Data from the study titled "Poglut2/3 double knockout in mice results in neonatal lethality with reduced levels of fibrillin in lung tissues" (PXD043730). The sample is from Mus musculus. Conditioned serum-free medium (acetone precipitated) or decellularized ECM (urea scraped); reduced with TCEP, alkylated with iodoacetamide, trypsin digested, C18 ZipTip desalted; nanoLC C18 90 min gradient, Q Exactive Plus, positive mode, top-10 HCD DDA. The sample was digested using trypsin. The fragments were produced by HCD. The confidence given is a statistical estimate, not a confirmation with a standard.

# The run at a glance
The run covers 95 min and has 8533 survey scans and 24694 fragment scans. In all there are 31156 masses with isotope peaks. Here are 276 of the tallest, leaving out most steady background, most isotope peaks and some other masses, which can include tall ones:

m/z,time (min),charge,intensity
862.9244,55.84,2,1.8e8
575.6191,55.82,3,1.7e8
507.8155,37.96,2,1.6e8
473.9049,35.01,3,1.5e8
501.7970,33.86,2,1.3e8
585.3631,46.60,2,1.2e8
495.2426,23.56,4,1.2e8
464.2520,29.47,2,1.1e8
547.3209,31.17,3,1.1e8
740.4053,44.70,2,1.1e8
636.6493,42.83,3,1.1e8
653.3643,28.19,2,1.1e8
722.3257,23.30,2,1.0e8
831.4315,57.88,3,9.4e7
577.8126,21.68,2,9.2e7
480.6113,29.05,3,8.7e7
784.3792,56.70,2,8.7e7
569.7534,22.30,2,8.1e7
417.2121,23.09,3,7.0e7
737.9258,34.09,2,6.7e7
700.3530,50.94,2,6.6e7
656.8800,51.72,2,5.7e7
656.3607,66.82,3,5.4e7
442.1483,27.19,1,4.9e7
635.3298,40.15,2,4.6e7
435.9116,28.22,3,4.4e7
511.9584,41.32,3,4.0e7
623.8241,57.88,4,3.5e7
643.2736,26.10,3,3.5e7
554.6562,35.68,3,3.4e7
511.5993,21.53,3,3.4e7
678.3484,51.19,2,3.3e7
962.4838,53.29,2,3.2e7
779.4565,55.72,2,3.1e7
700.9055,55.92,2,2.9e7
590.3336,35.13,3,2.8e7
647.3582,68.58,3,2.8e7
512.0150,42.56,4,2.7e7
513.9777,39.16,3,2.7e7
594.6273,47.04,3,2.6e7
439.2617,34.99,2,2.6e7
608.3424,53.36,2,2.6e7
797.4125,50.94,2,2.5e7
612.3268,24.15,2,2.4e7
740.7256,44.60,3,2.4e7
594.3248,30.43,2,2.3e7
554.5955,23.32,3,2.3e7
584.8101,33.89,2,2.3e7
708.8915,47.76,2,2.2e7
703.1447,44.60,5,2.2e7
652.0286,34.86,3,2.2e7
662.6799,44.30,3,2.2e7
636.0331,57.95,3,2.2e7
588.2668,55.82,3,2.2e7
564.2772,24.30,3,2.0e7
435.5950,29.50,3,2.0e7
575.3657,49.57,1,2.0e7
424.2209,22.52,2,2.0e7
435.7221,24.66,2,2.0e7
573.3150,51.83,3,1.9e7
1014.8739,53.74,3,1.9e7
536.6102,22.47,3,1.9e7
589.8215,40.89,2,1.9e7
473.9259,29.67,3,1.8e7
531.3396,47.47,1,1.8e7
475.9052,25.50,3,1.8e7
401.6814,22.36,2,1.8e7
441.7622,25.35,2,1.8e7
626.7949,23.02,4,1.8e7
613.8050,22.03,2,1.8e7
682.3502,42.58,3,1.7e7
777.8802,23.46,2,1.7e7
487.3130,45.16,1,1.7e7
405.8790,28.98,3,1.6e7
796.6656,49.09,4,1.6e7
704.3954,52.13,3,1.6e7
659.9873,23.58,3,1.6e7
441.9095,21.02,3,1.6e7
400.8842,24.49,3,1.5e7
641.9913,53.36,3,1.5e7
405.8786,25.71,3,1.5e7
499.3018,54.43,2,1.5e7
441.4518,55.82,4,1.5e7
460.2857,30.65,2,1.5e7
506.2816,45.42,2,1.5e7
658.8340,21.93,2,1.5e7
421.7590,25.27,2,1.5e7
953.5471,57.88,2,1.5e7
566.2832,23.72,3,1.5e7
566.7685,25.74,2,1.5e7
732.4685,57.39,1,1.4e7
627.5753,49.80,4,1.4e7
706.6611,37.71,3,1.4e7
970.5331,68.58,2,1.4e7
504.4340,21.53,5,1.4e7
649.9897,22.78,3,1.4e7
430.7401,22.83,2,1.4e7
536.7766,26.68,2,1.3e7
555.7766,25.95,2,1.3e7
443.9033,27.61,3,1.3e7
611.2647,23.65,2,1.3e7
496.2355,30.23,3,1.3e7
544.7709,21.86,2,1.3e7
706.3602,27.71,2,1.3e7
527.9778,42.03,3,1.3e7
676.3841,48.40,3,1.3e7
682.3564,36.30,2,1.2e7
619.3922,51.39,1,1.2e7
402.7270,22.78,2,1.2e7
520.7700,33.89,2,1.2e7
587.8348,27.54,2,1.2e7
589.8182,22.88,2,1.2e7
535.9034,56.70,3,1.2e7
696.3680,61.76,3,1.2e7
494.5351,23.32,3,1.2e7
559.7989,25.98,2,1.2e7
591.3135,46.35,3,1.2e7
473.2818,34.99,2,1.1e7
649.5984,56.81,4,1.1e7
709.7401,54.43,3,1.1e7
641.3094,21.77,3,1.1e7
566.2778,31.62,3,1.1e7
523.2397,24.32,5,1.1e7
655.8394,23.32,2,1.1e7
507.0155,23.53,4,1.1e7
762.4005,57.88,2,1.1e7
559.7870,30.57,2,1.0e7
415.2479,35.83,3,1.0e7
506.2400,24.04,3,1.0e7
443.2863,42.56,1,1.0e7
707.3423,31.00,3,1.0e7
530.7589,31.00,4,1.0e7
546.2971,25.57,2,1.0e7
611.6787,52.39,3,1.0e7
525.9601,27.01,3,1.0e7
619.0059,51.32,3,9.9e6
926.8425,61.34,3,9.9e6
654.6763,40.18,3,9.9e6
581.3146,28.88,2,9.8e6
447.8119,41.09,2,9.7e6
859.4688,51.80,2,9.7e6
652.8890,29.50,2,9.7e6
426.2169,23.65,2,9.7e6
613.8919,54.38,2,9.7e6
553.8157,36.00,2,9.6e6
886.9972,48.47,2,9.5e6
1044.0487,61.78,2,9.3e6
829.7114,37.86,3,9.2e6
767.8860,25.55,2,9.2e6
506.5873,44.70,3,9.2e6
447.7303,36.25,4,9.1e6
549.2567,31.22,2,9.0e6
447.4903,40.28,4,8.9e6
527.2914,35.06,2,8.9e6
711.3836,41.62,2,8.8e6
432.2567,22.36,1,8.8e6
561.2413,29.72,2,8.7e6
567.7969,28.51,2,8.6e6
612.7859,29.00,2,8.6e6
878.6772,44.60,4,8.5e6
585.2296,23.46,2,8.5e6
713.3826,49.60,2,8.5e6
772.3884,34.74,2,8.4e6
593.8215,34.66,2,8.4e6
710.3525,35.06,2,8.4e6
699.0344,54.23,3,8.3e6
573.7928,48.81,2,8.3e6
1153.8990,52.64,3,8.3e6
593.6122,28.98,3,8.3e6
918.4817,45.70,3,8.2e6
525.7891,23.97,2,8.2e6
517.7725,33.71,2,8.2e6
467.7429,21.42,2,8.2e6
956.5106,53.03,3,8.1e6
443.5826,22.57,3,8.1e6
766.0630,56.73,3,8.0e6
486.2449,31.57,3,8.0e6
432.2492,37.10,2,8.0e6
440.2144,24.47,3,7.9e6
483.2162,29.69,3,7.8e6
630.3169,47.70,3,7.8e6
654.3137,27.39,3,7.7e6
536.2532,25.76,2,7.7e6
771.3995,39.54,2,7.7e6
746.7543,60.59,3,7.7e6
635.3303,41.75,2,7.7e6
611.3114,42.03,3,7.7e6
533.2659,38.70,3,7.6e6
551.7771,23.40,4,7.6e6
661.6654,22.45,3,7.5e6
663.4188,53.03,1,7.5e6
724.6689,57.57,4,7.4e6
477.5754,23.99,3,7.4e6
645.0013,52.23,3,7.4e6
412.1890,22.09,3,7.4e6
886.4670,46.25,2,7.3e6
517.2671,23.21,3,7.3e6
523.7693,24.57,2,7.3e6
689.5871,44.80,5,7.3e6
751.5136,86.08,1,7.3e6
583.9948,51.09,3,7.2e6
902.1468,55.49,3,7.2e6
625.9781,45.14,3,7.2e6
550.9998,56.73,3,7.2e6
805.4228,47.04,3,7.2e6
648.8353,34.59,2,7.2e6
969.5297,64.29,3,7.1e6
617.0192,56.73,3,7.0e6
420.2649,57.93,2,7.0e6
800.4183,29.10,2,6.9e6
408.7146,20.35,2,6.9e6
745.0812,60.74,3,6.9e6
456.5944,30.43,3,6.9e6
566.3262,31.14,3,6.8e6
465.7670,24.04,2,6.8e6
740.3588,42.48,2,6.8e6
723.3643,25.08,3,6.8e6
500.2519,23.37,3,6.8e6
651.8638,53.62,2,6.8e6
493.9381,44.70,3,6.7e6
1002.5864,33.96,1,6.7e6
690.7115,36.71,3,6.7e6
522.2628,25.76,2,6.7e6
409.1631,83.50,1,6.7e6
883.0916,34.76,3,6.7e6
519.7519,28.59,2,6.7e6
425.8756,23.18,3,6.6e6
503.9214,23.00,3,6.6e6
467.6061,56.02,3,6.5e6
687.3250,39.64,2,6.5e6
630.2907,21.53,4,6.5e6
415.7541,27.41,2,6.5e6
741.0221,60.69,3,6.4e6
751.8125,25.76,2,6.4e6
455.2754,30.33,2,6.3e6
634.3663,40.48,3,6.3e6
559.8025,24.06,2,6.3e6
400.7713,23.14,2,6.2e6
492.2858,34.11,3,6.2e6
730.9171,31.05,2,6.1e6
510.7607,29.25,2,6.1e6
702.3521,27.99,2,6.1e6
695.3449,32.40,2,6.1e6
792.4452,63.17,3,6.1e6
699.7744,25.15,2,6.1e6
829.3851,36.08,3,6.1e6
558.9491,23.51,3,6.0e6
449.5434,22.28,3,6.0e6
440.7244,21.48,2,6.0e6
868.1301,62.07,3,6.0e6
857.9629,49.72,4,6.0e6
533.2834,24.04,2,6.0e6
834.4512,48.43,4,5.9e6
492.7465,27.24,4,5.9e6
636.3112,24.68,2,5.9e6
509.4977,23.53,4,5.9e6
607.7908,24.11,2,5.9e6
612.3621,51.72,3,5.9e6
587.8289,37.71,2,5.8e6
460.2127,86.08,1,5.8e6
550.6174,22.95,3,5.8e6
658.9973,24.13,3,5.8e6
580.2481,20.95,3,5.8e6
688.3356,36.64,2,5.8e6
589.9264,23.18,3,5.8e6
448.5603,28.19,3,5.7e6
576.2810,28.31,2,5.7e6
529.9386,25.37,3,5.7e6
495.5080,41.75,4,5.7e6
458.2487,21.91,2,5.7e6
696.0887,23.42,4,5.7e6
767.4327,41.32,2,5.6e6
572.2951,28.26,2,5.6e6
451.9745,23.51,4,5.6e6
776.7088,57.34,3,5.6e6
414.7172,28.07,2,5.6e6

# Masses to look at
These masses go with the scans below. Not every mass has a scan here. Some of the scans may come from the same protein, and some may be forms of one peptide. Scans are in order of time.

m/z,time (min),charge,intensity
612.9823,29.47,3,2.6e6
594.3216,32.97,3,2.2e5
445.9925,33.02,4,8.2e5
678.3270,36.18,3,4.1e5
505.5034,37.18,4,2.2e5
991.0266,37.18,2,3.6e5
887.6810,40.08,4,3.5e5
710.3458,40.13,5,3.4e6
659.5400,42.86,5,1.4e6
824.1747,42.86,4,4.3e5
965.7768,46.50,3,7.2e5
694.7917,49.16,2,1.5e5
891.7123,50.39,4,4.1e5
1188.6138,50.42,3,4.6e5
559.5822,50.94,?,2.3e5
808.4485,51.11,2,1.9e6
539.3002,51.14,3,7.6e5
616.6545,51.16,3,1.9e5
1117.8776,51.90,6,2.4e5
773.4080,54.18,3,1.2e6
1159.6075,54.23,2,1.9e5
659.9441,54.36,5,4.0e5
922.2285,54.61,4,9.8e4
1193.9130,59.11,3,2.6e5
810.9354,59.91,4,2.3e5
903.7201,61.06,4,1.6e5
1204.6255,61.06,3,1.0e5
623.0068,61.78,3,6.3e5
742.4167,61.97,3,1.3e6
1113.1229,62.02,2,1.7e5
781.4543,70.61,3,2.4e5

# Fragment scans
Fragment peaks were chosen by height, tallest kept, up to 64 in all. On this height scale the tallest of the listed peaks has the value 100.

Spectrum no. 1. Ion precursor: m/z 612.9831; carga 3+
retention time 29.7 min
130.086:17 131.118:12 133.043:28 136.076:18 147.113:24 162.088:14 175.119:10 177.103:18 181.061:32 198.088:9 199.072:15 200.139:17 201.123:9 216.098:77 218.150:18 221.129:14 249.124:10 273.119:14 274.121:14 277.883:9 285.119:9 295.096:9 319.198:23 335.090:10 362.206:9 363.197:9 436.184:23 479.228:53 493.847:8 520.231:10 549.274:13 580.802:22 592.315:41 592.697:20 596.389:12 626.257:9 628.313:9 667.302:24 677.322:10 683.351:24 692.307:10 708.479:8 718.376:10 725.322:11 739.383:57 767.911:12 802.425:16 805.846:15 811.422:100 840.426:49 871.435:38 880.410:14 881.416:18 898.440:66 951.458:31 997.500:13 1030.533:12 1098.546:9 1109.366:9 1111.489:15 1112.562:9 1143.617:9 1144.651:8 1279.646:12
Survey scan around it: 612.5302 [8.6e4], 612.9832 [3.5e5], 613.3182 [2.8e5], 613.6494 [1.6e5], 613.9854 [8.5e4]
Best candidate: SQSVRPGADVTFIC[Carbamidomethyl]TAK
Confidence: 99%
Source protein: Basement membrane-specific heparan sulfate proteoglycan core protein (Hspg2, Q05793)
Peak labels: y1-NH3 at 130.086, immonium C(cam) at 133.043, y1 at 147.113, b2-H2O at 198.088, b2-NH3 at 199.072, y2-H2O at 200.139, y2-NH3 at 201.123, b2 at 216.098, y2 at 218.150, internal-TF-CO at 221.129, internal-TF at 249.124, internal-IC[Carbamidomethyl] at 274.121, b3-H2O at 285.119, y3 at 319.198, internal-TFI at 362.206, y4 at 479.228, y5 at 592.315, y13^2 at 718.376, y6 at 739.383, y14^2 at 767.911, y15-H2O^2 at 802.425, y15^2 at 811.422, y7 at 840.426, b9-NH3 at 881.416, b9 at 898.440, b10 at 997.500, b11 at 1098.546, y12 at 1279.646

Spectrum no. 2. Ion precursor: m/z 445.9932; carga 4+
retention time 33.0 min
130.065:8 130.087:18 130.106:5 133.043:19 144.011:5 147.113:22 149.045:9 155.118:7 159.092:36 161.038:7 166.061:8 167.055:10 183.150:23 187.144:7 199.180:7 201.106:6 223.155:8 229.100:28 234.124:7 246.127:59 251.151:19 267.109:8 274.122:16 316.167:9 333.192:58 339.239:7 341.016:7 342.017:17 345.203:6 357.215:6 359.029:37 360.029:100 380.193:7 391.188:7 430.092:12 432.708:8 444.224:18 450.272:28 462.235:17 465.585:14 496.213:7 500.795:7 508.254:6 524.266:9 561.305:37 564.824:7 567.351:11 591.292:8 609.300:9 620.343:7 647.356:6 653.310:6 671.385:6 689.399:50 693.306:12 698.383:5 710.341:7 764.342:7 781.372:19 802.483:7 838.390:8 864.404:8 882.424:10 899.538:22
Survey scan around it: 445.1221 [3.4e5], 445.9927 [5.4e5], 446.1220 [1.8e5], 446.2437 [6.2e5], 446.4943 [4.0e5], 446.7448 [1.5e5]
Best candidate: C[Carbamidomethyl]LIHEGATPIKVEWK
Confidence: 99%
Source protein: a variant or close relative of Basement membrane-specific heparan sulfate proteoglycan core protein (Hspg2, Q05793)
Peak labels: y1-NH3 at 130.087, a1 at 133.043, y1 at 147.113, immonium W at 159.092, internal-IH-CO at 223.155, a2 at 246.127, internal-IH at 251.151, internal-HE at 267.109, b2 at 274.122, y2-NH3 at 316.167, y2 at 333.192, internal-PIK at 339.239, y5^2 at 345.203, internal-KVE at 357.215, internal-IHE at 380.193, b7^2 at 391.188, b8-H2O^2 at 432.708, y3-H2O at 444.224, y7^2 at 450.272, y3 at 462.235, y12^3 at 465.585, y8^2 at 500.795, b4 at 524.266, y4 at 561.305, y10^2 at 564.824, internal-PIKVE at 567.351, y11-H2O^2 at 620.343, b5 at 653.310, y5-H2O at 671.385, y5 at 689.399, b7 at 781.372, y6 at 802.483, b8-H2O at 864.404, b8 at 882.424, y7 at 899.538

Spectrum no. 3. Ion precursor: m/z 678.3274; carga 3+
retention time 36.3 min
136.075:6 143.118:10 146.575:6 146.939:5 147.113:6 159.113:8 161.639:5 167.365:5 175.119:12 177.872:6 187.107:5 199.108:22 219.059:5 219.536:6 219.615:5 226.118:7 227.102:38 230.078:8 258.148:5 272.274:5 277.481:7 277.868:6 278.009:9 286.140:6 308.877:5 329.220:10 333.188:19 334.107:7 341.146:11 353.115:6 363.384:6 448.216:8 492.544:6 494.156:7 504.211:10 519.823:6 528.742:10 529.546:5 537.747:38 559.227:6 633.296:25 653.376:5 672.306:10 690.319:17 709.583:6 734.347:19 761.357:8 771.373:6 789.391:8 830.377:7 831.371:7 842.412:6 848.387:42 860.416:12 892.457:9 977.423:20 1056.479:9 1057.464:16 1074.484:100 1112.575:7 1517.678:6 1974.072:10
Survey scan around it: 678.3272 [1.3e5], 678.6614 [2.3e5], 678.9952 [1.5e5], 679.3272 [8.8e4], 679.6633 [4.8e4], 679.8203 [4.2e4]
Best candidate: VSGISMDVAVPENTGQDSAR
Confidence: 99%
Source protein: a variant or close relative of Basement membrane-specific heparan sulfate proteoglycan core protein (Hspg2, Q05793)
Peak labels: a2 at 159.113, y1 at 175.119, b2 at 187.107, internal-PE-CO at 199.108, b3-H2O at 226.118, internal-PE at 227.102, internal-SGI at 258.148, internal-DVA at 286.140, y3 at 333.188, internal-SMD at 334.107, internal-PEN at 341.146, y4 at 448.216, y10-H2O^2 at 528.742, y10^2 at 537.747, y6 at 633.296, b7-H2O at 672.306, b7 at 690.319, y7 at 734.347, b8-H2O at 771.373, b8 at 789.391, y8-H2O at 830.377, y8-NH3 at 831.371, b9-H2O at 842.412, y8 at 848.387, b9 at 860.416, y9 at 977.423, y10-H2O at 1056.479, y10-NH3 at 1057.464, y10 at 1074.484

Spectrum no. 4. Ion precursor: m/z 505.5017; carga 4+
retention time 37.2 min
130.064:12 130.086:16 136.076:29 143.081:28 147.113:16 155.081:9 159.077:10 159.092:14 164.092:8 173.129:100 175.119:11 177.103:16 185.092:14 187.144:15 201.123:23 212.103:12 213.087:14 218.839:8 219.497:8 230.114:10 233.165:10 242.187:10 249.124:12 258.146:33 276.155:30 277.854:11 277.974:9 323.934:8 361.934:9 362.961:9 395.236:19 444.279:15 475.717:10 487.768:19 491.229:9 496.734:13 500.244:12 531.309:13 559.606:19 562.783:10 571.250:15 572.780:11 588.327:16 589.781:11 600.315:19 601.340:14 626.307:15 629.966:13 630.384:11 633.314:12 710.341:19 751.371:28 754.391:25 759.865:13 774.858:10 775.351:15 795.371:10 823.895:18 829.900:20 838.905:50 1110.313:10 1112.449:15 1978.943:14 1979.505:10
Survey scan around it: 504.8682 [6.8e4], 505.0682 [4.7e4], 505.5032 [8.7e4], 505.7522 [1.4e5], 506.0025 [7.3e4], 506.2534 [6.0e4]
Best candidate: AASISAVSLEVAQPGPSSGPR with a calcium ion in place of two protons (+37.947 Da) (unlocalised)
Confidence: 40%
Not ruled out: none of these (60%)
Source protein: a variant or close relative of Basement membrane-specific heparan sulfate proteoglycan core protein (Hspg2, Q05793), if the peptide is right
Peak labels: b2 at 143.081, y1 at 175.119, b3-H2O at 212.103, b3 at 230.114, internal-SAV at 258.146, y6 at 600.315, y14^2 at 710.341, y8 at 754.391, y15^2 at 759.865, y16^2 at 795.371, y17-H2O^2 at 829.900, y17^2 at 838.905

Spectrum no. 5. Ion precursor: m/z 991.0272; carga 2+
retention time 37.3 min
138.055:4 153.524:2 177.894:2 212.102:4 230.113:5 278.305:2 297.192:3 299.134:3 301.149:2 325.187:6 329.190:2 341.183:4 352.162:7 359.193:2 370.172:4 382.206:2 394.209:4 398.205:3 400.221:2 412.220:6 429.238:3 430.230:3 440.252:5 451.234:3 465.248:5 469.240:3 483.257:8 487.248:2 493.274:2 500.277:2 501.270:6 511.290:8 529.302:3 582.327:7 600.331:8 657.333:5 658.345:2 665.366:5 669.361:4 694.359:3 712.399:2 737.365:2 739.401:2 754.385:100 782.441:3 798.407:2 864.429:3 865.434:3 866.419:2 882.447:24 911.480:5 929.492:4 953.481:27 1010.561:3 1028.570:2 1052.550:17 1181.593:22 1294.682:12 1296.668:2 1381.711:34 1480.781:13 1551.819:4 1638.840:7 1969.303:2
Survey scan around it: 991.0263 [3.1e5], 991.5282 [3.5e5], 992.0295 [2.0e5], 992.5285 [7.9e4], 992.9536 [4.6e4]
Best candidate: AASISAVSLEVAQPGPSSGPR
Confidence: 99%
Source protein: a variant or close relative of Basement membrane-specific heparan sulfate proteoglycan core protein (Hspg2, Q05793)
Peak labels: b3-H2O at 212.102, b3 at 230.113, b4-H2O at 325.187, y3 at 329.190, internal-ASIS at 359.193, b5-H2O at 412.220, internal-VSLE at 429.238, b5 at 430.230, b6-H2O at 483.257, b6 at 501.270, b7-H2O at 582.327, b7 at 600.331, y7 at 657.333, b8-H2O at 669.361, y8-NH3 at 737.365, y8 at 754.385, b9-H2O at 782.441, y9-H2O at 864.429, y9 at 882.447, b10-H2O at 911.480, b10 at 929.492, y10 at 953.481, b11-H2O at 1010.561, b11 at 1028.570, y11 at 1052.550, y12 at 1181.593, y13 at 1294.682, b15 at 1381.711, y15 at 1480.781, y16 at 1551.819, y17 at 1638.840

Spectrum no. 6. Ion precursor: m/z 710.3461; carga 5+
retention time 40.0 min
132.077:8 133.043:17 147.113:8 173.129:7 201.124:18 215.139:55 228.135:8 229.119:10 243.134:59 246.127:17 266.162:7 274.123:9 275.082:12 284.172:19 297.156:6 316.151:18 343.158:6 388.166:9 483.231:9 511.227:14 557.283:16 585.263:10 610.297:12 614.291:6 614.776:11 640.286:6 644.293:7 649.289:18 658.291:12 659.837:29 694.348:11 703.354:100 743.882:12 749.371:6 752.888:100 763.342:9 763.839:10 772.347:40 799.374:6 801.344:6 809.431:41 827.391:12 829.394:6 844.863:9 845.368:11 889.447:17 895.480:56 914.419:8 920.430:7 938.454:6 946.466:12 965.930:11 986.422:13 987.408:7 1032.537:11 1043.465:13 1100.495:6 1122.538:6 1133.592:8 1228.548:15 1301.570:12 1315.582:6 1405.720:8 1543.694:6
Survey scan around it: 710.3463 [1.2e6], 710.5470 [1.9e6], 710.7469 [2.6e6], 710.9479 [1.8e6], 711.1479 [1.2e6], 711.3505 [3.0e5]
Best candidate: IESSSSHVSEGQSLDLNC[Carbamidomethyl]LVSGQTHPQISWHK
Confidence: 99%
Source protein: a variant or close relative of Basement membrane-specific heparan sulfate proteoglycan core protein (Hspg2, Q05793)
Peak labels: immonium C(cam) at 133.043, y1 at 147.113, internal-SL-CO at 173.129, internal-SL at 201.124, a2 at 215.139, internal-LN at 228.135, internal-LD at 229.119, b2 at 243.134, internal-C[Carbamidomethyl]L-CO at 246.127, y2-H2O at 266.162, internal-C[Carbamidomethyl]L at 274.123, internal-NC[Carbamidomethyl] at 275.082, y2 at 284.172, internal-VSE at 316.151, internal-LNC[Carbamidomethyl] at 388.166, y4 at 557.283, b12^2 at 614.776, b13-H2O^2 at 649.289, b13^2 at 658.291, y11^2 at 659.837, y12-H2O^2 at 694.348, y12^2 at 703.354, y13-H2O^2 at 743.882, internal-PQISWH at 749.371, y13^2 at 752.888, b15-H2O^2 at 763.342, b15-NH3^2 at 763.839, b15^2 at 772.347, y14^2 at 809.431, b8 at 827.391, y15^2 at 889.447, y7 at 895.480, b9 at 914.419, y16^2 at 946.466, b18^2 at 965.930, y8 at 1032.537, b10 at 1043.465, b11 at 1100.495, y9 at 1133.592, b12 at 1228.548, b13 at 1315.582, b15 at 1543.694

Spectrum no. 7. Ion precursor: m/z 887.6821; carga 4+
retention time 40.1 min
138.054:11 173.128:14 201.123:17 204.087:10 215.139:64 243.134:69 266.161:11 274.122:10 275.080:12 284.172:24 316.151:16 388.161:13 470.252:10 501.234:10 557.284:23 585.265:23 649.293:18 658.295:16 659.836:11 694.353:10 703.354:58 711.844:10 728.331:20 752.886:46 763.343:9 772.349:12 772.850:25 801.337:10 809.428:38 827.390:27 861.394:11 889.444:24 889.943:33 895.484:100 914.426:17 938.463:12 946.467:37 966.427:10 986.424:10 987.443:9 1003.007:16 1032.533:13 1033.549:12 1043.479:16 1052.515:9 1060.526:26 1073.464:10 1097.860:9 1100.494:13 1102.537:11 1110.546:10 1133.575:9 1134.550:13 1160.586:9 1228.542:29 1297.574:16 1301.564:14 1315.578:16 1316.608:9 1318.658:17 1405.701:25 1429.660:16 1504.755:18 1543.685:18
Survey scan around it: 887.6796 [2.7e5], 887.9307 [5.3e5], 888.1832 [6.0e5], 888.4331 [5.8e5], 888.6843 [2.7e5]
Same neutral mass as scan 6, in a different charge state and at about the same time. The peaks in common include scan 6's y8, y9, y11^2, y12^2, y13^2, y14^2, y15^2 and y16^2.
Best candidate: IESSSSHVSEGQSLDLNC[Carbamidomethyl]LVSGQTHPQISWHK
Confidence: 99%
Source protein: a variant or close relative of Basement membrane-specific heparan sulfate proteoglycan core protein (Hspg2, Q05793)
Peak labels: internal-SL-CO at 173.128, internal-SL at 201.123, a2 at 215.139, b2 at 243.134, y2-H2O at 266.161, internal-C[Carbamidomethyl]L at 274.122, internal-NC[Carbamidomethyl] at 275.080, y2 at 284.172, internal-VSE at 316.151, y3 at 470.252, y4 at 557.284, b13-H2O^2 at 649.293, b13^2 at 658.295, y11^2 at 659.836, y12-H2O^2 at 694.353, y12^2 at 703.354, b7 at 728.331, y13^2 at 752.886, b15-H2O^2 at 763.343, b15^2 at 772.349, y14^2 at 809.428, b8 at 827.390, y15^2 at 889.444, y15^2 isotope at 889.943, y7 at 895.484, b9 at 914.426, y16^2 at 946.467, y17^2 at 1003.007, y8 at 1032.533, b10 at 1043.479, y18^2 at 1060.526, b11 at 1100.494, y30^3 at 1102.537, y9 at 1133.575, b31^3 at 1134.550, y20^2 at 1160.586, b12 at 1228.542, b13-H2O at 1297.574, b13 at 1315.578, y11 at 1318.658, y12 at 1405.701, y13 at 1504.755, b15 at 1543.685

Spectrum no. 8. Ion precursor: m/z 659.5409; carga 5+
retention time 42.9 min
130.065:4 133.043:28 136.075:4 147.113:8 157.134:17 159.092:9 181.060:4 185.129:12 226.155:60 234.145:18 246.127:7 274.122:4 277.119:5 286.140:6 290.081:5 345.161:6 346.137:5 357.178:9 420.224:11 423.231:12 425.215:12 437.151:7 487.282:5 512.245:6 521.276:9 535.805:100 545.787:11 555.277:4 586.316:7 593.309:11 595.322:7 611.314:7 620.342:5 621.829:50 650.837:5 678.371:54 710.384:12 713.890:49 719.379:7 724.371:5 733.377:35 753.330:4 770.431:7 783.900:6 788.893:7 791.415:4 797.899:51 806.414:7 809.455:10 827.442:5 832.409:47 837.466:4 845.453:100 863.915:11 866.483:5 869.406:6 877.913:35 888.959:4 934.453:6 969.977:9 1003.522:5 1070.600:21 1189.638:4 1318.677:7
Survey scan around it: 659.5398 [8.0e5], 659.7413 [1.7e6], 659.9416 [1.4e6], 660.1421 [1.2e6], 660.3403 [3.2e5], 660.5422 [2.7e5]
Best candidate: TSVHSVVVGHSVEFEC[Carbamidomethyl]LALGDPKPQVTWSK
Confidence: 99%
Source protein: Basement membrane-specific heparan sulfate proteoglycan core protein (Hspg2, Q05793)
Peak labels: immonium C(cam) at 133.043, y1 at 147.113, internal-LA-CO at 157.134, immonium W at 159.092, internal-LA at 185.129, internal-PK at 226.155, y2 at 234.145, internal-C[Carbamidomethyl]L-CO at 246.127, internal-C[Carbamidomethyl]L at 274.122, internal-EF at 277.119, internal-LGD at 286.140, internal-EC[Carbamidomethyl] at 290.081, internal-C[Carbamidomethyl]LA at 345.161, internal-ALGD at 357.178, y3 at 420.224, y7^2 at 423.231, b4 at 425.215, internal-FEC[Carbamidomethyl] at 437.151, y8^2 at 487.282, b5 at 512.245, y4 at 521.276, y9^2 at 535.805, b11^2 at 545.787, b12-H2O^2 at 586.316, b12^2 at 595.322, b6 at 611.314, y5 at 620.342, y11^2 at 621.829, b13-H2O^2 at 650.837, y12^2 at 678.371, b7 at 710.384, y13^2 at 713.890, b14-H2O^2 at 724.371, b14^2 at 733.377, y14^2 at 770.431, b15-H2O^2 at 788.893, b15^2 at 797.899, b8 at 809.455, y7-H2O at 827.442, y7 at 845.453, b9 at 866.483, b16^2 at 877.913, b17^2 at 934.453, b18^2 at 969.977, y9 at 1070.600, b12 at 1189.638, b13 at 1318.677

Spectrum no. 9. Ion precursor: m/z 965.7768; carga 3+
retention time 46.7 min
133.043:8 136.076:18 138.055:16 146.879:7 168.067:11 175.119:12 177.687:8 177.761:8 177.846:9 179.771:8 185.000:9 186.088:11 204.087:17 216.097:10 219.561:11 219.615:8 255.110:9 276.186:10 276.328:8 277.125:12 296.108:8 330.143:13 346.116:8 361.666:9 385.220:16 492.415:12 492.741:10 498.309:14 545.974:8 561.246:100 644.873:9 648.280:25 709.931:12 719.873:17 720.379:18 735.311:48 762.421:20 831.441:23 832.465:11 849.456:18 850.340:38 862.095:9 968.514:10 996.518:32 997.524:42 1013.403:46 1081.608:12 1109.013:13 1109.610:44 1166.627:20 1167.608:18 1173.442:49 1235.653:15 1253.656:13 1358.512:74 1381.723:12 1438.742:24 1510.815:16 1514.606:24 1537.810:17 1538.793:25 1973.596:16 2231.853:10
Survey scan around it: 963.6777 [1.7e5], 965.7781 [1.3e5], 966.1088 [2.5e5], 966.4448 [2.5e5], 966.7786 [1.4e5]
Best candidate: RLDLTYSFLGSQGVGQC[Carbamidomethyl]YDSSPC[Carbamidomethyl]ER
Confidence: 99%
Source protein: Basement membrane-specific heparan sulfate proteoglycan core protein (Hspg2, Q05793)
Peak labels: immonium C(cam) at 133.043, immonium Y at 136.076, y1 at 175.119, internal-QG at 186.088, internal-SQ at 216.097, internal-GSQG at 330.143, b3 at 385.220, b4 at 498.309, y4 at 561.246, y5 at 648.280, b13^2 at 719.873, b13^2 isotope at 720.379, y6 at 735.311, b6 at 762.421, b7-H2O at 831.441, b7 at 849.456, y7 at 850.340, b8 at 996.518, y8 at 1013.403, a9 at 1081.608, b9 at 1109.610, b10 at 1166.627, y9 at 1173.442, b11-H2O at 1235.653, b11 at 1253.656, y11 at 1358.512, b12 at 1381.723, b13 at 1438.742, y13 at 1514.606, b14 at 1537.810

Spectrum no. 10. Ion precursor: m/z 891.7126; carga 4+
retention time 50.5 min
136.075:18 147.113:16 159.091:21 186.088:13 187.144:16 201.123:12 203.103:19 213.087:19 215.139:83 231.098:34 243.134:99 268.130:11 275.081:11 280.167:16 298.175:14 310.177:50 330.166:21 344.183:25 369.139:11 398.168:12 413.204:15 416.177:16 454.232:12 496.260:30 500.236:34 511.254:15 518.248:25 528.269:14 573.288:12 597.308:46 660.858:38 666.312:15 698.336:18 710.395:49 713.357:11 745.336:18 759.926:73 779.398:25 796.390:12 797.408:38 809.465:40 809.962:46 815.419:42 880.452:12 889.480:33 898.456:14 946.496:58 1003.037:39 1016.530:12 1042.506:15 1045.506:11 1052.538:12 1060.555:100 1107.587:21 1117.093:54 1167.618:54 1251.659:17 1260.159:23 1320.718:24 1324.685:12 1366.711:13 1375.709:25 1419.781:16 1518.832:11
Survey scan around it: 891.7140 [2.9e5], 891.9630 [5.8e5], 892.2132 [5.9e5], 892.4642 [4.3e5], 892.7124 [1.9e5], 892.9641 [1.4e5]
Best candidate: IETSSPTVTEGQTLDLNC[Carbamidomethyl]VVVGRPQATITWYK
Confidence: 99%
Source protein: a variant or close relative of Basement membrane-specific heparan sulfate proteoglycan core protein (Hspg2, Q05793)
Peak labels: immonium Y at 136.075, y1 at 147.113, immonium W at 159.091, internal-GQ at 186.088, internal-TV at 201.123, internal-ET-CO at 203.103, internal-ET-H2O at 213.087, a2 at 215.139, internal-ET at 231.098, b2 at 243.134, internal-NC[Carbamidomethyl] at 275.081, internal-PTV-H2O at 280.167, internal-PTV at 298.175, y2 at 310.177, internal-VTE at 330.166, b3 at 344.183, b4-H2O at 413.204, internal-TEGQ at 416.177, y3 at 496.260, b5-H2O at 500.236, b5 at 518.248, internal-PTVTE at 528.269, y4 at 597.308, y11^2 at 660.858, b7-H2O at 698.336, y5 at 710.395, y13^2 at 759.926, b8-H2O at 797.408, y14^2 at 809.465, y14^2 isotope at 809.962, b8 at 815.419, y15^2 at 889.480, b9-H2O at 898.456, y16^2 at 946.496, y17^2 at 1003.037, b10 at 1045.506, y18^2 at 1060.555, y9 at 1107.587, y19^2 at 1117.093, y20^2 at 1167.618, y22-NH3^2 at 1251.659, y22^2 at 1260.159, y11 at 1320.718, y23^2 at 1324.685, y24-NH3^2 at 1366.711, y12 at 1419.781, y13 at 1518.832

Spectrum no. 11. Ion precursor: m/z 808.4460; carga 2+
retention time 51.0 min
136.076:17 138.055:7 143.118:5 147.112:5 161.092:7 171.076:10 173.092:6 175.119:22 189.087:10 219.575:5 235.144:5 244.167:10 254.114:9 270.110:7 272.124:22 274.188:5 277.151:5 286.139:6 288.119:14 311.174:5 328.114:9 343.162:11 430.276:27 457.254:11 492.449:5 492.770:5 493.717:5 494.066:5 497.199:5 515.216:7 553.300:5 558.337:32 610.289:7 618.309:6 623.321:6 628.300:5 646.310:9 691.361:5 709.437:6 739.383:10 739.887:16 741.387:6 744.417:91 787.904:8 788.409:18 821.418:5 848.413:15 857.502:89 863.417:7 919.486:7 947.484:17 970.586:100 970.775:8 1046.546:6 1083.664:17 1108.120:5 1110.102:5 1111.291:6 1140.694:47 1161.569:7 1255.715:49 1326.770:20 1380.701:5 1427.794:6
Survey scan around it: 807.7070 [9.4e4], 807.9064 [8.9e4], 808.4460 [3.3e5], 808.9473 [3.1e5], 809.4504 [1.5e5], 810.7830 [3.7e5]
Best candidate: TSTADGLLLWQGVVR
Confidence: 99%
Source protein: Basement membrane-specific heparan sulfate proteoglycan core protein (Hspg2, Q05793)
Peak labels: a2 at 161.092, b2-H2O at 171.076, internal-TA at 173.092, y1 at 175.119, b2 at 189.087, internal-TAD-H2O at 270.110, b3-H2O at 272.124, y2 at 274.188, internal-DGL at 286.139, internal-TAD at 288.119, b4-H2O at 343.162, y4 at 430.276, b6-H2O at 515.216, y5 at 558.337, a7 at 618.309, b7-H2O at 628.300, b7 at 646.310, b8-H2O at 741.387, y6 at 744.417, y7 at 857.502, y8 at 970.586, y9 at 1083.664, y10 at 1140.694, y11 at 1255.715, y12 at 1326.770, y13 at 1427.794

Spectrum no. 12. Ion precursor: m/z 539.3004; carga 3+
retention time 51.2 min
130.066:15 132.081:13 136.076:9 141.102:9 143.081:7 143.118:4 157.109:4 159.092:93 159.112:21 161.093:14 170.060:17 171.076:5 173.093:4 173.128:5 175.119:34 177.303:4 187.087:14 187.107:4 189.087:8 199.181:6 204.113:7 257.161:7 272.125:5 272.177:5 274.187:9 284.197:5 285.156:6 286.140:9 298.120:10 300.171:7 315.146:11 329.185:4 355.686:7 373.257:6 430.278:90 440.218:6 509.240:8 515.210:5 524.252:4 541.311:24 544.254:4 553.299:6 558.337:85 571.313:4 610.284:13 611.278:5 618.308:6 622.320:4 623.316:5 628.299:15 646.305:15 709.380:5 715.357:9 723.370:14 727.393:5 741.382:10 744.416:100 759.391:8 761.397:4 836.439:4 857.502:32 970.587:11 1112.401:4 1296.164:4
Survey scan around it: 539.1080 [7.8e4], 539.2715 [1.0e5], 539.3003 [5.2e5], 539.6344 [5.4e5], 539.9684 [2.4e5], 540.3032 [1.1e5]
Same neutral mass as scan 11, in a different charge state and at about the same time. The peaks in common include that scan's b7, y1, y2, y4, y5, y6, y7 and y8.
Best candidate: TSTADGLLLWQGVVR
Confidence: 99%
Source protein: Basement membrane-specific heparan sulfate proteoglycan core protein (Hspg2, Q05793)
Peak labels: y1-H2O at 157.109, immonium W at 159.092, a2 at 161.093, b2-H2O at 171.076, internal-TA at 173.093, y1 at 175.119, b2 at 189.087, y2-NH3 at 257.161, b3-H2O at 272.125, internal-LW-CO at 272.177, y2 at 274.187, internal-GLL at 284.197, internal-QGV at 285.156, internal-DGL at 286.140, internal-LW at 300.171, internal-WQ at 315.146, y3 at 373.257, y4 at 430.278, b6-H2O at 515.210, y5-NH3 at 541.311, y5 at 558.337, a7 at 618.308, b7-H2O at 628.299, b7 at 646.305, y6-NH3 at 727.393, b8-H2O at 741.382, y6 at 744.416, b8 at 759.391, y7 at 857.502, y8 at 970.587

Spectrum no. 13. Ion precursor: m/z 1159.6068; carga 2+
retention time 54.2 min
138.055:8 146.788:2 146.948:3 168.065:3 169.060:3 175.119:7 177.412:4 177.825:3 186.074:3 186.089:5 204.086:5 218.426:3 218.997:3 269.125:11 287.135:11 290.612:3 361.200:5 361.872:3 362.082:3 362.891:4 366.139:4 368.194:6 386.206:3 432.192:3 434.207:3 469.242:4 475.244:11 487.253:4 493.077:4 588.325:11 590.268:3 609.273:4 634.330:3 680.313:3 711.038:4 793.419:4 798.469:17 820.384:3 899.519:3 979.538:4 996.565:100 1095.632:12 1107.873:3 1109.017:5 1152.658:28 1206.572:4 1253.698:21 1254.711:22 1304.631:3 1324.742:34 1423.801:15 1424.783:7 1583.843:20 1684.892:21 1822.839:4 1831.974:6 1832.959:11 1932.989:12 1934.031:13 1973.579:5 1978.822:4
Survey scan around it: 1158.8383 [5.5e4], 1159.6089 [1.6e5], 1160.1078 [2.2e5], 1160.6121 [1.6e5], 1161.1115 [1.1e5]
Best candidate: GQTVTFTC[Carbamidomethyl]VATGVPTPIINWR
Confidence: 99%
Source protein: Basement membrane-specific heparan sulfate proteoglycan core protein (Hspg2, Q05793)
Peak labels: b2-NH3 at 169.060, y1 at 175.119, b2 at 186.089, b3-H2O at 269.125, b3 at 287.135, y2 at 361.200, b4-H2O at 368.194, b4 at 386.206, internal-TC[Carbamidomethyl]VA at 432.192, b5-H2O at 469.242, y3 at 475.244, b5 at 487.253, y4 at 588.325, b6 at 634.330, y6 at 798.469, y7 at 899.519, y8-NH3 at 979.538, y8 at 996.565, y9 at 1095.632, y10 at 1152.658, y11 at 1253.698, y11 isotope at 1254.711, b13-H2O at 1304.631, y12 at 1324.742, y13 at 1423.801, y14 at 1583.843, y15 at 1684.892, y16 at 1831.974, y17 at 1932.989

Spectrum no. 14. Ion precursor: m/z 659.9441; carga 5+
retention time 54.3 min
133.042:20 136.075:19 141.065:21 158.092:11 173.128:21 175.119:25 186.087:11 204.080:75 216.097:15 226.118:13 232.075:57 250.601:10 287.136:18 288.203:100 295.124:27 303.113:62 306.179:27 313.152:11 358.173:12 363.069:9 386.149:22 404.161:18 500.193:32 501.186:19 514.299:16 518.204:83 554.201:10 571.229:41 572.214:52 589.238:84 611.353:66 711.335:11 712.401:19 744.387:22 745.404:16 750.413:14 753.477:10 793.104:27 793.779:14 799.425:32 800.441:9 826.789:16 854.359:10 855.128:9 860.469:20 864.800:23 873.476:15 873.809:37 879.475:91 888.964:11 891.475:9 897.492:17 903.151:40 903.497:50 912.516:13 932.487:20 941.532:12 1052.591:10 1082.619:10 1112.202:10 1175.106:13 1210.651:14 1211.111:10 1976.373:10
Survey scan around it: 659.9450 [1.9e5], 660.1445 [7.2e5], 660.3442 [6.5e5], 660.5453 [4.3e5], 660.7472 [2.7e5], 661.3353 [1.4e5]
Best candidate: no reliable match

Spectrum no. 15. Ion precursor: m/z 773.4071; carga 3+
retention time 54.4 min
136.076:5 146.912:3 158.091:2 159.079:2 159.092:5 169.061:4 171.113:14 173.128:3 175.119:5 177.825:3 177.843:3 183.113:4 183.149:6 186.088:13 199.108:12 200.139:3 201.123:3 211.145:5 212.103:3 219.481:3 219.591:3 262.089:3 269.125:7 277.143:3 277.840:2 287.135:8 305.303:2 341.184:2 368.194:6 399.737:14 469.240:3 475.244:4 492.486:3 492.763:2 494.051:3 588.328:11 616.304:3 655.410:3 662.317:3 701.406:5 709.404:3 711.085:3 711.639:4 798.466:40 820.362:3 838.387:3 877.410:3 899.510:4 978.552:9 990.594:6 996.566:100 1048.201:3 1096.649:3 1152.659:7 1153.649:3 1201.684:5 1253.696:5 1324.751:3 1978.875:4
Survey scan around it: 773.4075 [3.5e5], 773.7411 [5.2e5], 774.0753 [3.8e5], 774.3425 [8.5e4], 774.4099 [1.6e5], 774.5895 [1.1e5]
The same neutral mass as scan 13, in a different charge state and at about the same time. The peaks in common include scan 13's y3, y4, y6, y7, y8, y10, y11 and y12.
Best candidate: GQTVTFTC[Carbamidomethyl]VATGVPTPIINWR
Confidence: 99%
Source protein: Basement membrane-specific heparan sulfate proteoglycan core protein (Hspg2, Q05793)
Peak labels: a2 at 158.091, internal-TG at 159.079, immonium W at 159.092, b2-NH3 at 169.061, internal-VA at 171.113, internal-TV-CO at 173.128, y1 at 175.119, internal-TV-H2O at 183.113, internal-PI-CO at 183.149, b2 at 186.088, internal-PT at 199.108, internal-TV at 201.123, internal-PI at 211.145, internal-TC[Carbamidomethyl] at 262.089, b3-H2O at 269.125, b3 at 287.135, b4-H2O at 368.194, y6^2 at 399.737, b5-H2O at 469.240, y3 at 475.244, y4 at 588.328, b6-H2O at 616.304, y5 at 701.406, y6 at 798.466, y7 at 899.510, y8-H2O at 978.552, y8 at 996.566, y10 at 1152.659, y11 at 1253.696, y12 at 1324.751

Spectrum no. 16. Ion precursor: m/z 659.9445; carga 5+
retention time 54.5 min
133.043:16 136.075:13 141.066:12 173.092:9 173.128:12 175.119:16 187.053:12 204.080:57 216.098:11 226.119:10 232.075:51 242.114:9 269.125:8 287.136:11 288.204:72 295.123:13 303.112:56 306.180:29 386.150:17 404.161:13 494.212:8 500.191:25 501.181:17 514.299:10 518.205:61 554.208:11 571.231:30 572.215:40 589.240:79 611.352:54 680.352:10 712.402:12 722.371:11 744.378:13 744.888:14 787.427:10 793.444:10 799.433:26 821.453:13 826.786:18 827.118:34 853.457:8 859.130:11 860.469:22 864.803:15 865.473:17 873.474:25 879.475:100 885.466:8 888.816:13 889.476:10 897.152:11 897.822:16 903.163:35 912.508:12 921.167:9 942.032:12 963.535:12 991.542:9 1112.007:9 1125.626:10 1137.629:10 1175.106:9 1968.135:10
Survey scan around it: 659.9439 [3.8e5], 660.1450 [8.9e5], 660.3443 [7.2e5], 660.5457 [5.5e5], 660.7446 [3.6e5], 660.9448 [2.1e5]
Best candidate: unassigned

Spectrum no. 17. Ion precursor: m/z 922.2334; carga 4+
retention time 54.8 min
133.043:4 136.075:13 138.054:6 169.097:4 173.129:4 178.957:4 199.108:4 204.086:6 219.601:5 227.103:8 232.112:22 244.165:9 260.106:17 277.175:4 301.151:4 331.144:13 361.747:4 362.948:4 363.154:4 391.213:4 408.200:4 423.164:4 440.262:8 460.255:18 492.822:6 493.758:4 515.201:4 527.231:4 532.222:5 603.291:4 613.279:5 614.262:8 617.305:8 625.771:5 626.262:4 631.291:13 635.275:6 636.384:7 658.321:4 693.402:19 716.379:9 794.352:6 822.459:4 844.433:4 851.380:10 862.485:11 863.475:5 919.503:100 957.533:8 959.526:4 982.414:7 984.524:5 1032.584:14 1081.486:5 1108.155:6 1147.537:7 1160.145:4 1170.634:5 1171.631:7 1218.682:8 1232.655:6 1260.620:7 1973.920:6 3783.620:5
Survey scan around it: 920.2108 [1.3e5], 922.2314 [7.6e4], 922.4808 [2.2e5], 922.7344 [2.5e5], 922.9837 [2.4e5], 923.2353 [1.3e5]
Best candidate: C[Carbamidomethyl]VASNVYGMAQSVVNLSVHGPPTVSVLPEGPVH[Carbamidomethyl]VK
Confidence: 35%
Not ruled out: C[Carbamidomethyl]VASNVYGMAQSVVNLSVHGPPTVSVLPEGPVHVK[Carbamidomethyl] (5%); none of these (60%)
Source protein: Basement membrane-specific heparan sulfate proteoglycan core protein (Hspg2, Q05793), if the peptide is right
Peak labels (best match): a1 at 133.043, immonium Y at 136.075, internal-PT at 199.108, internal-PE at 227.103, a2 at 232.112, b2 at 260.106, internal-SNV at 301.151, b3 at 331.144, internal-PVH[Carbamidomethyl] at 391.213, y3 at 440.262, y8^2 at 460.255, b5 at 532.222, a6 at 603.291, b6-H2O at 613.279, b6-NH3 at 614.262, b6 at 631.291, y5 at 636.384, y6 at 693.402, b7 at 794.352, b8 at 851.380, y8 at 919.503, b9 at 982.414, y9 at 1032.584, y22^2 at 1160.145, y11 at 1218.682

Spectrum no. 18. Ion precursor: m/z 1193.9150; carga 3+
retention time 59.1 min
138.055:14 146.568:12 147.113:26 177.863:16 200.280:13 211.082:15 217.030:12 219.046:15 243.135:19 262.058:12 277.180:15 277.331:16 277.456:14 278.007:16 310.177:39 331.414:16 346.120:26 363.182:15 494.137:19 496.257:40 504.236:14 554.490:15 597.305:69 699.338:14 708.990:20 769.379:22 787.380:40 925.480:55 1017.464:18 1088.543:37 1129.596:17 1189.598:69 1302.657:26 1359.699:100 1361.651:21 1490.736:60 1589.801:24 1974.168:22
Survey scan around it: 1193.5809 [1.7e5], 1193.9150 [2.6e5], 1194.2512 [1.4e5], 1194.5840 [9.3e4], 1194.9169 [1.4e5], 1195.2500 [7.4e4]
Best candidate: IESSSPSVTEGQTLDLNC[Carbamidomethyl]AVMGLTYTQVTWYK selected as M+1
Confidence: 85%
Not ruled out: none of these (15%)
Source protein: a variant or close relative of Basement membrane-specific heparan sulfate proteoglycan core protein (Hspg2, Q05793)
Peak labels: y1 at 147.113, b2 at 243.135, y2 at 310.177, internal-NC[Carbamidomethyl]A at 346.120, y3 at 496.257, b5 at 504.236, y4 at 597.305, b8-H2O at 769.379, b8 at 787.380, y7 at 925.480, b10 at 1017.464, y8 at 1088.543, y9 at 1189.598, y11 at 1359.699, y12 at 1490.736, y13 at 1589.801

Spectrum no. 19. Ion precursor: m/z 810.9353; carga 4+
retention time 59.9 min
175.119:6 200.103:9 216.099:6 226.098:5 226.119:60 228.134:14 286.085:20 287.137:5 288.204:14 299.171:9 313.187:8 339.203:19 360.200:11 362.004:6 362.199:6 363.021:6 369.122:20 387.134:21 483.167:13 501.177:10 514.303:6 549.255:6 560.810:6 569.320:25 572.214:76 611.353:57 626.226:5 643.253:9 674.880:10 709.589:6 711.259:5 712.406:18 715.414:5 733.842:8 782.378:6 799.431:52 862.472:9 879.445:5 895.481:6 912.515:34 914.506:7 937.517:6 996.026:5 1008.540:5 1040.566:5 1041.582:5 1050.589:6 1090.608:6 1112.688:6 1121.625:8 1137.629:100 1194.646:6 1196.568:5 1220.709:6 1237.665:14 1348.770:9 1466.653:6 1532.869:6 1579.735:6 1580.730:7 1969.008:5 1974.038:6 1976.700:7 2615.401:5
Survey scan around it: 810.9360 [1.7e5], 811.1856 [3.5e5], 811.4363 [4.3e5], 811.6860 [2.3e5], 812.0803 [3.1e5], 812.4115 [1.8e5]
Best candidate: C[Pyro-carbamidomethyl]AATNAAGTTQSHVLLLVQALPQISTPPEIR
Confidence: 70%
Not ruled out: none of these (30%)
Source protein: Basement membrane-specific heparan sulfate proteoglycan core protein (Hspg2, Q05793), if the peptide is right
Peak labels: y1 at 175.119, internal-QA at 200.103, internal-TN at 216.099, internal-PQ at 226.119, internal-VQ at 228.134, b3 at 286.085, internal-ATN at 287.137, y2 at 288.204, internal-VQA at 299.171, internal-QAL at 313.187, internal-LPQ at 339.203, b4-H2O at 369.122, b4 at 387.134, b5-H2O at 483.167, b5 at 501.177, y4 at 514.303, y10-NH3^2 at 560.810, y10^2 at 569.320, b6 at 572.214, y5 at 611.353, b7-NH3 at 626.226, b7 at 643.253, y6 at 712.406, b15^2 at 733.842, y7 at 799.431, y8-NH3 at 895.481, y8 at 912.515, y9 at 1040.566, y10 at 1137.629, y22^2 at 1220.709, b15 at 1466.653, b16 at 1579.735, b16 isotope at 1580.730

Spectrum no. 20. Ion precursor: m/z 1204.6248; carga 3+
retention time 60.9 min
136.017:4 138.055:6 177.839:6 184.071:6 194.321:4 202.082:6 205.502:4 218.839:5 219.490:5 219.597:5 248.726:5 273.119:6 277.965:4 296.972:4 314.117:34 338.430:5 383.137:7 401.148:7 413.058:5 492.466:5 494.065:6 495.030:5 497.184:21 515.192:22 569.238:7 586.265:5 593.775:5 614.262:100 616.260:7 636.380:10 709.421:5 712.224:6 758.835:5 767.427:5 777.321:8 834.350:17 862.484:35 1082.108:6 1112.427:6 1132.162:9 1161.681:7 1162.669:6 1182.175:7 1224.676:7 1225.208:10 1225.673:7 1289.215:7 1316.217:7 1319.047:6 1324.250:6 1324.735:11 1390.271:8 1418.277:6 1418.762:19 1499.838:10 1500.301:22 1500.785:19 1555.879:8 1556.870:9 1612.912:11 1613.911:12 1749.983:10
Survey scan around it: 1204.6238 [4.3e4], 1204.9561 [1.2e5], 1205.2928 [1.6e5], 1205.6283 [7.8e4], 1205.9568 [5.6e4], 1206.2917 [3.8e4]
Best candidate: C[Pyro-carbamidomethyl]VASNVYGMAQSVVNLSVHGPPTVSVLPEGPVHVK
Confidence: 40%
Not ruled out: none of these (60%)
Source protein: Basement membrane-specific heparan sulfate proteoglycan core protein (Hspg2, Q05793), if the peptide is right
Peak labels: internal-SN-H2O at 184.071, internal-SN at 202.082, internal-ASN at 273.119, b3 at 314.117, b4-H2O at 383.137, b4 at 401.148, b5-H2O at 497.184, b5 at 515.192, a6 at 586.265, b6 at 614.262, y6 at 636.380, b7 at 777.321, b8 at 834.350, y8 at 862.484, y21^2 at 1082.108, y11 at 1161.681, y24^2 at 1224.676, y26^2 at 1324.250, y28^2 at 1418.277, y15 at 1555.879, y15 isotope at 1556.870, y16 at 1612.912, y16 isotope at 1613.911, y17 at 1749.983

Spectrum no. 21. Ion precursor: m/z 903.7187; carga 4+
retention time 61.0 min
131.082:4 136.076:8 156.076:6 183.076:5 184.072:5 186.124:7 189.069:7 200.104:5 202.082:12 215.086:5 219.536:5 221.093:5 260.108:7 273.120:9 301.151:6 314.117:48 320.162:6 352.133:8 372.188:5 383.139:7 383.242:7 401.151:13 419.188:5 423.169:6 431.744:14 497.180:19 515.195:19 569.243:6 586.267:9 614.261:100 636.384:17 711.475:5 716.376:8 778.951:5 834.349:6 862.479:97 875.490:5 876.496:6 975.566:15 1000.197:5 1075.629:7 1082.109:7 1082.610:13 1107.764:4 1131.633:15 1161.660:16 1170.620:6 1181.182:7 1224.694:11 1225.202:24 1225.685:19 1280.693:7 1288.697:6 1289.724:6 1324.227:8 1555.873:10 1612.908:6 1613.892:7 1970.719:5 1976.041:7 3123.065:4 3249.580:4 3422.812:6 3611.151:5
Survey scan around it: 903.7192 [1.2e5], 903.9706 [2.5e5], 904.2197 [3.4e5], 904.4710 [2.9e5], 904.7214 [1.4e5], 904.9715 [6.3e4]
Best candidate: C[Pyro-carbamidomethyl]VASNVYGMAQSVVNLSVHGPPTVSVLPEGPVHVK
Confidence: 70%
Not ruled out: none of these (30%)
Source protein: Basement membrane-specific heparan sulfate proteoglycan core protein (Hspg2, Q05793), if the peptide is right
Peak labels: immonium Y at 136.076, internal-SN-H2O at 184.072, internal-GM at 189.069, internal-AQ at 200.104, internal-SN at 202.082, a2 at 215.086, internal-YG at 221.093, internal-GMA at 260.108, internal-ASN at 273.120, internal-SNV at 301.151, b3 at 314.117, internal-VYG at 320.162, internal-YGM at 352.133, internal-VASN at 372.188, b4-H2O at 383.139, y3 at 383.242, b4 at 401.151, internal-YGMA at 423.169, y8^2 at 431.744, b5-H2O at 497.180, b5 at 515.195, a6 at 586.267, b6 at 614.261, y6 at 636.384, b8 at 834.349, y8 at 862.479, y17^2 at 875.490, y9 at 975.566, y29^3 at 1000.197, y21^2 at 1082.109, y21^2 isotope at 1082.610, y22^2 at 1131.633, y11 at 1161.660, y23^2 at 1181.182, y24^2 at 1224.694, y24^2 isotope at 1225.202, y25^2 at 1288.697, y26^2 at 1324.227, y15 at 1555.873, y16 at 1612.908

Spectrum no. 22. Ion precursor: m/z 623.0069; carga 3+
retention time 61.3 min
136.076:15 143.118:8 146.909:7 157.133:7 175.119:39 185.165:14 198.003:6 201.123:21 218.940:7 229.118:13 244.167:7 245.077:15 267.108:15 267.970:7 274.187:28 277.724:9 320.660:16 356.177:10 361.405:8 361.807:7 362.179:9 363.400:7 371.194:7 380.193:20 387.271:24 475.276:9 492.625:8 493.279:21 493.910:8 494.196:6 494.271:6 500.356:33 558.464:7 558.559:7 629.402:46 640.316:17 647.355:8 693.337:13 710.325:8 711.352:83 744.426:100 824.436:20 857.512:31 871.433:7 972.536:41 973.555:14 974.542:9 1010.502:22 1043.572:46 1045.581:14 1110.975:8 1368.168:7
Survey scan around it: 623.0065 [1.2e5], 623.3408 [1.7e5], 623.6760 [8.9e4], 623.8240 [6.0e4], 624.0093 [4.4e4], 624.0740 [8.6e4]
Best candidate: EHLLM[Oxidation]ALADLDELLVR
Confidence: 99%
Source protein: Basement membrane-specific heparan sulfate proteoglycan core protein (Hspg2, Q05793)
Peak labels: y1 at 175.119, internal-DL-CO at 201.123, internal-DL at 229.118, internal-DE at 245.077, b2 at 267.108, y2 at 274.187, b5^2 at 320.660, b6^2 at 356.177, b3-H2O at 362.179, internal-ALAD at 371.194, b3 at 380.193, y3 at 387.271, b4 at 493.279, y4 at 500.356, y5 at 629.402, b5 at 640.316, b6-CH4SO at 647.355, b6-H2O at 693.337, b6 at 711.352, y6 at 744.426, b7 at 824.436, y7 at 857.512, y8 at 972.536, b9 at 1010.502, y9 at 1043.572

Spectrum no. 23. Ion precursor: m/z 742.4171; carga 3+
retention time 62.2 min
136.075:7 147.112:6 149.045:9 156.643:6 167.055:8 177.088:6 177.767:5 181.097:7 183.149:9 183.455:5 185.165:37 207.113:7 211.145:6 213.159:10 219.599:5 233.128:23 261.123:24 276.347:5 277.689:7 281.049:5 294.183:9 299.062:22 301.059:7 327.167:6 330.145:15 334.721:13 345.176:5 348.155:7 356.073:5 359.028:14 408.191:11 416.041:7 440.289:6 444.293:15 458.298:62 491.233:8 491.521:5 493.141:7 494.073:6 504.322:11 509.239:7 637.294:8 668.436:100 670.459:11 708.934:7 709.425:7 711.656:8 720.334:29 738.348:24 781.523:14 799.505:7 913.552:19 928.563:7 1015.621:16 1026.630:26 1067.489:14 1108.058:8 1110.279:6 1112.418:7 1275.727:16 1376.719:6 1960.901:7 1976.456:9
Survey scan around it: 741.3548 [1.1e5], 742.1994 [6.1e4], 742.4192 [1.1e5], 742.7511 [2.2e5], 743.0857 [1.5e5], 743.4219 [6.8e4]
Best candidate: VIPYFTQTPYSFLPLPTIK
Confidence: 90%
Source protein: Basement membrane-specific heparan sulfate proteoglycan core protein (Hspg2, Q05793)
Peak labels: immonium Y at 136.075, y1 at 147.112, a2 at 185.165, b2 at 213.159, internal-QTP at 327.167, internal-PYS-H2O at 330.145, y6^2 at 334.721, internal-PYS at 348.155, internal-PYF at 408.191, y4-H2O at 440.289, y4 at 458.298, internal-PYFT at 509.239, y6 at 668.436, internal-PYFTQT at 738.348, y7 at 781.523, y9 at 1015.621, y11 at 1275.727

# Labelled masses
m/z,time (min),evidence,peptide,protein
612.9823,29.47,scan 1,SQSVRPGADVTFIC[Carbamidomethyl]TAK,Hspg2
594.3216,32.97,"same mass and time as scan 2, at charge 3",C[Carbamidomethyl]LIHEGATPIKVEWK,a variant or close relative of Hspg2
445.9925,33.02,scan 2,C[Carbamidomethyl]LIHEGATPIKVEWK,a variant or close relative of Hspg2
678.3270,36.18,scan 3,VSGISMDVAVPENTGQDSAR,a variant or close relative of Hspg2
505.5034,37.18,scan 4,AASISAVSLEVAQPGPSSGPR with a calcium ion in place of two protons (+37.947 Da) (unlocalised) (only a guess),"a variant or close relative of Hspg2, if the peptide is right"
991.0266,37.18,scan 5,AASISAVSLEVAQPGPSSGPR,a variant or close relative of Hspg2
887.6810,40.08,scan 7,IESSSSHVSEGQSLDLNC[Carbamidomethyl]LVSGQTHPQISWHK,a variant or close relative of Hspg2
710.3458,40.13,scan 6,IESSSSHVSEGQSLDLNC[Carbamidomethyl]LVSGQTHPQISWHK,a variant or close relative of Hspg2
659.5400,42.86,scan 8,TSVHSVVVGHSVEFEC[Carbamidomethyl]LALGDPKPQVTWSK,Hspg2
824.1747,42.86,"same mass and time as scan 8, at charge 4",TSVHSVVVGHSVEFEC[Carbamidomethyl]LALGDPKPQVTWSK,Hspg2
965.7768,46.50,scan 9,RLDLTYSFLGSQGVGQC[Carbamidomethyl]YDSSPC[Carbamidomethyl]ER,Hspg2
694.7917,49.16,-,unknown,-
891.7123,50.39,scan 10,IETSSPTVTEGQTLDLNC[Carbamidomethyl]VVVGRPQATITWYK,a variant or close relative of Hspg2
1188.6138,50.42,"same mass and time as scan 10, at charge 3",IETSSPTVTEGQTLDLNC[Carbamidomethyl]VVVGRPQATITWYK,a variant or close relative of Hspg2
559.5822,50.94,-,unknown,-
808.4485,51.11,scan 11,TSTADGLLLWQGVVR,Hspg2
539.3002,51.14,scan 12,TSTADGLLLWQGVVR,Hspg2
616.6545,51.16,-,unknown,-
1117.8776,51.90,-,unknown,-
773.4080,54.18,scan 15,GQTVTFTC[Carbamidomethyl]VATGVPTPIINWR,Hspg2
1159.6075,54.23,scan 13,GQTVTFTC[Carbamidomethyl]VATGVPTPIINWR,Hspg2
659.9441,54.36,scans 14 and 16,unknown,-
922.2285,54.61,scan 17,C[Carbamidomethyl]VASNVYGMAQSVVNLSVHGPPTVSVLPEGPVH[Carbamidomethyl]VK (only a guess),"Hspg2, if the peptide is right"
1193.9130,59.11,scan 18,IESSSPSVTEGQTLDLNC[Carbamidomethyl]AVMGLTYTQVTWYK selected as M+1,a variant or close relative of Hspg2
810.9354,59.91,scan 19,C[Pyro-carbamidomethyl]AATNAAGTTQSHVLLLVQALPQISTPPEIR (uncertain),"Hspg2, if the peptide is right"
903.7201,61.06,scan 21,C[Pyro-carbamidomethyl]VASNVYGMAQSVVNLSVHGPPTVSVLPEGPVHVK (uncertain),"Hspg2, if the peptide is right"
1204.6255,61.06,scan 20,C[Pyro-carbamidomethyl]VASNVYGMAQSVVNLSVHGPPTVSVLPEGPVHVK (only a guess),"Hspg2, if the peptide is right"
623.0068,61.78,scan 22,EHLLM[Oxidation]ALADLDELLVR,Hspg2
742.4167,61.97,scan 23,VIPYFTQTPYSFLPLPTIK,Hspg2
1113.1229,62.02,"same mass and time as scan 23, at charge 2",VIPYFTQTPYSFLPLPTIK,Hspg2
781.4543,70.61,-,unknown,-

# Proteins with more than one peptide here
- Scans 1, 2, 3, 5, 6, 7, 8, 9, 10, 11, 12, 13, 15, 18, 22 and 23: 13 peptides of Basement membrane-specific heparan sulfate proteoglycan core protein (Hspg2, Q05793) or of its close relatives. Scans 4, 17, 19, 20 and 21 may belong here too.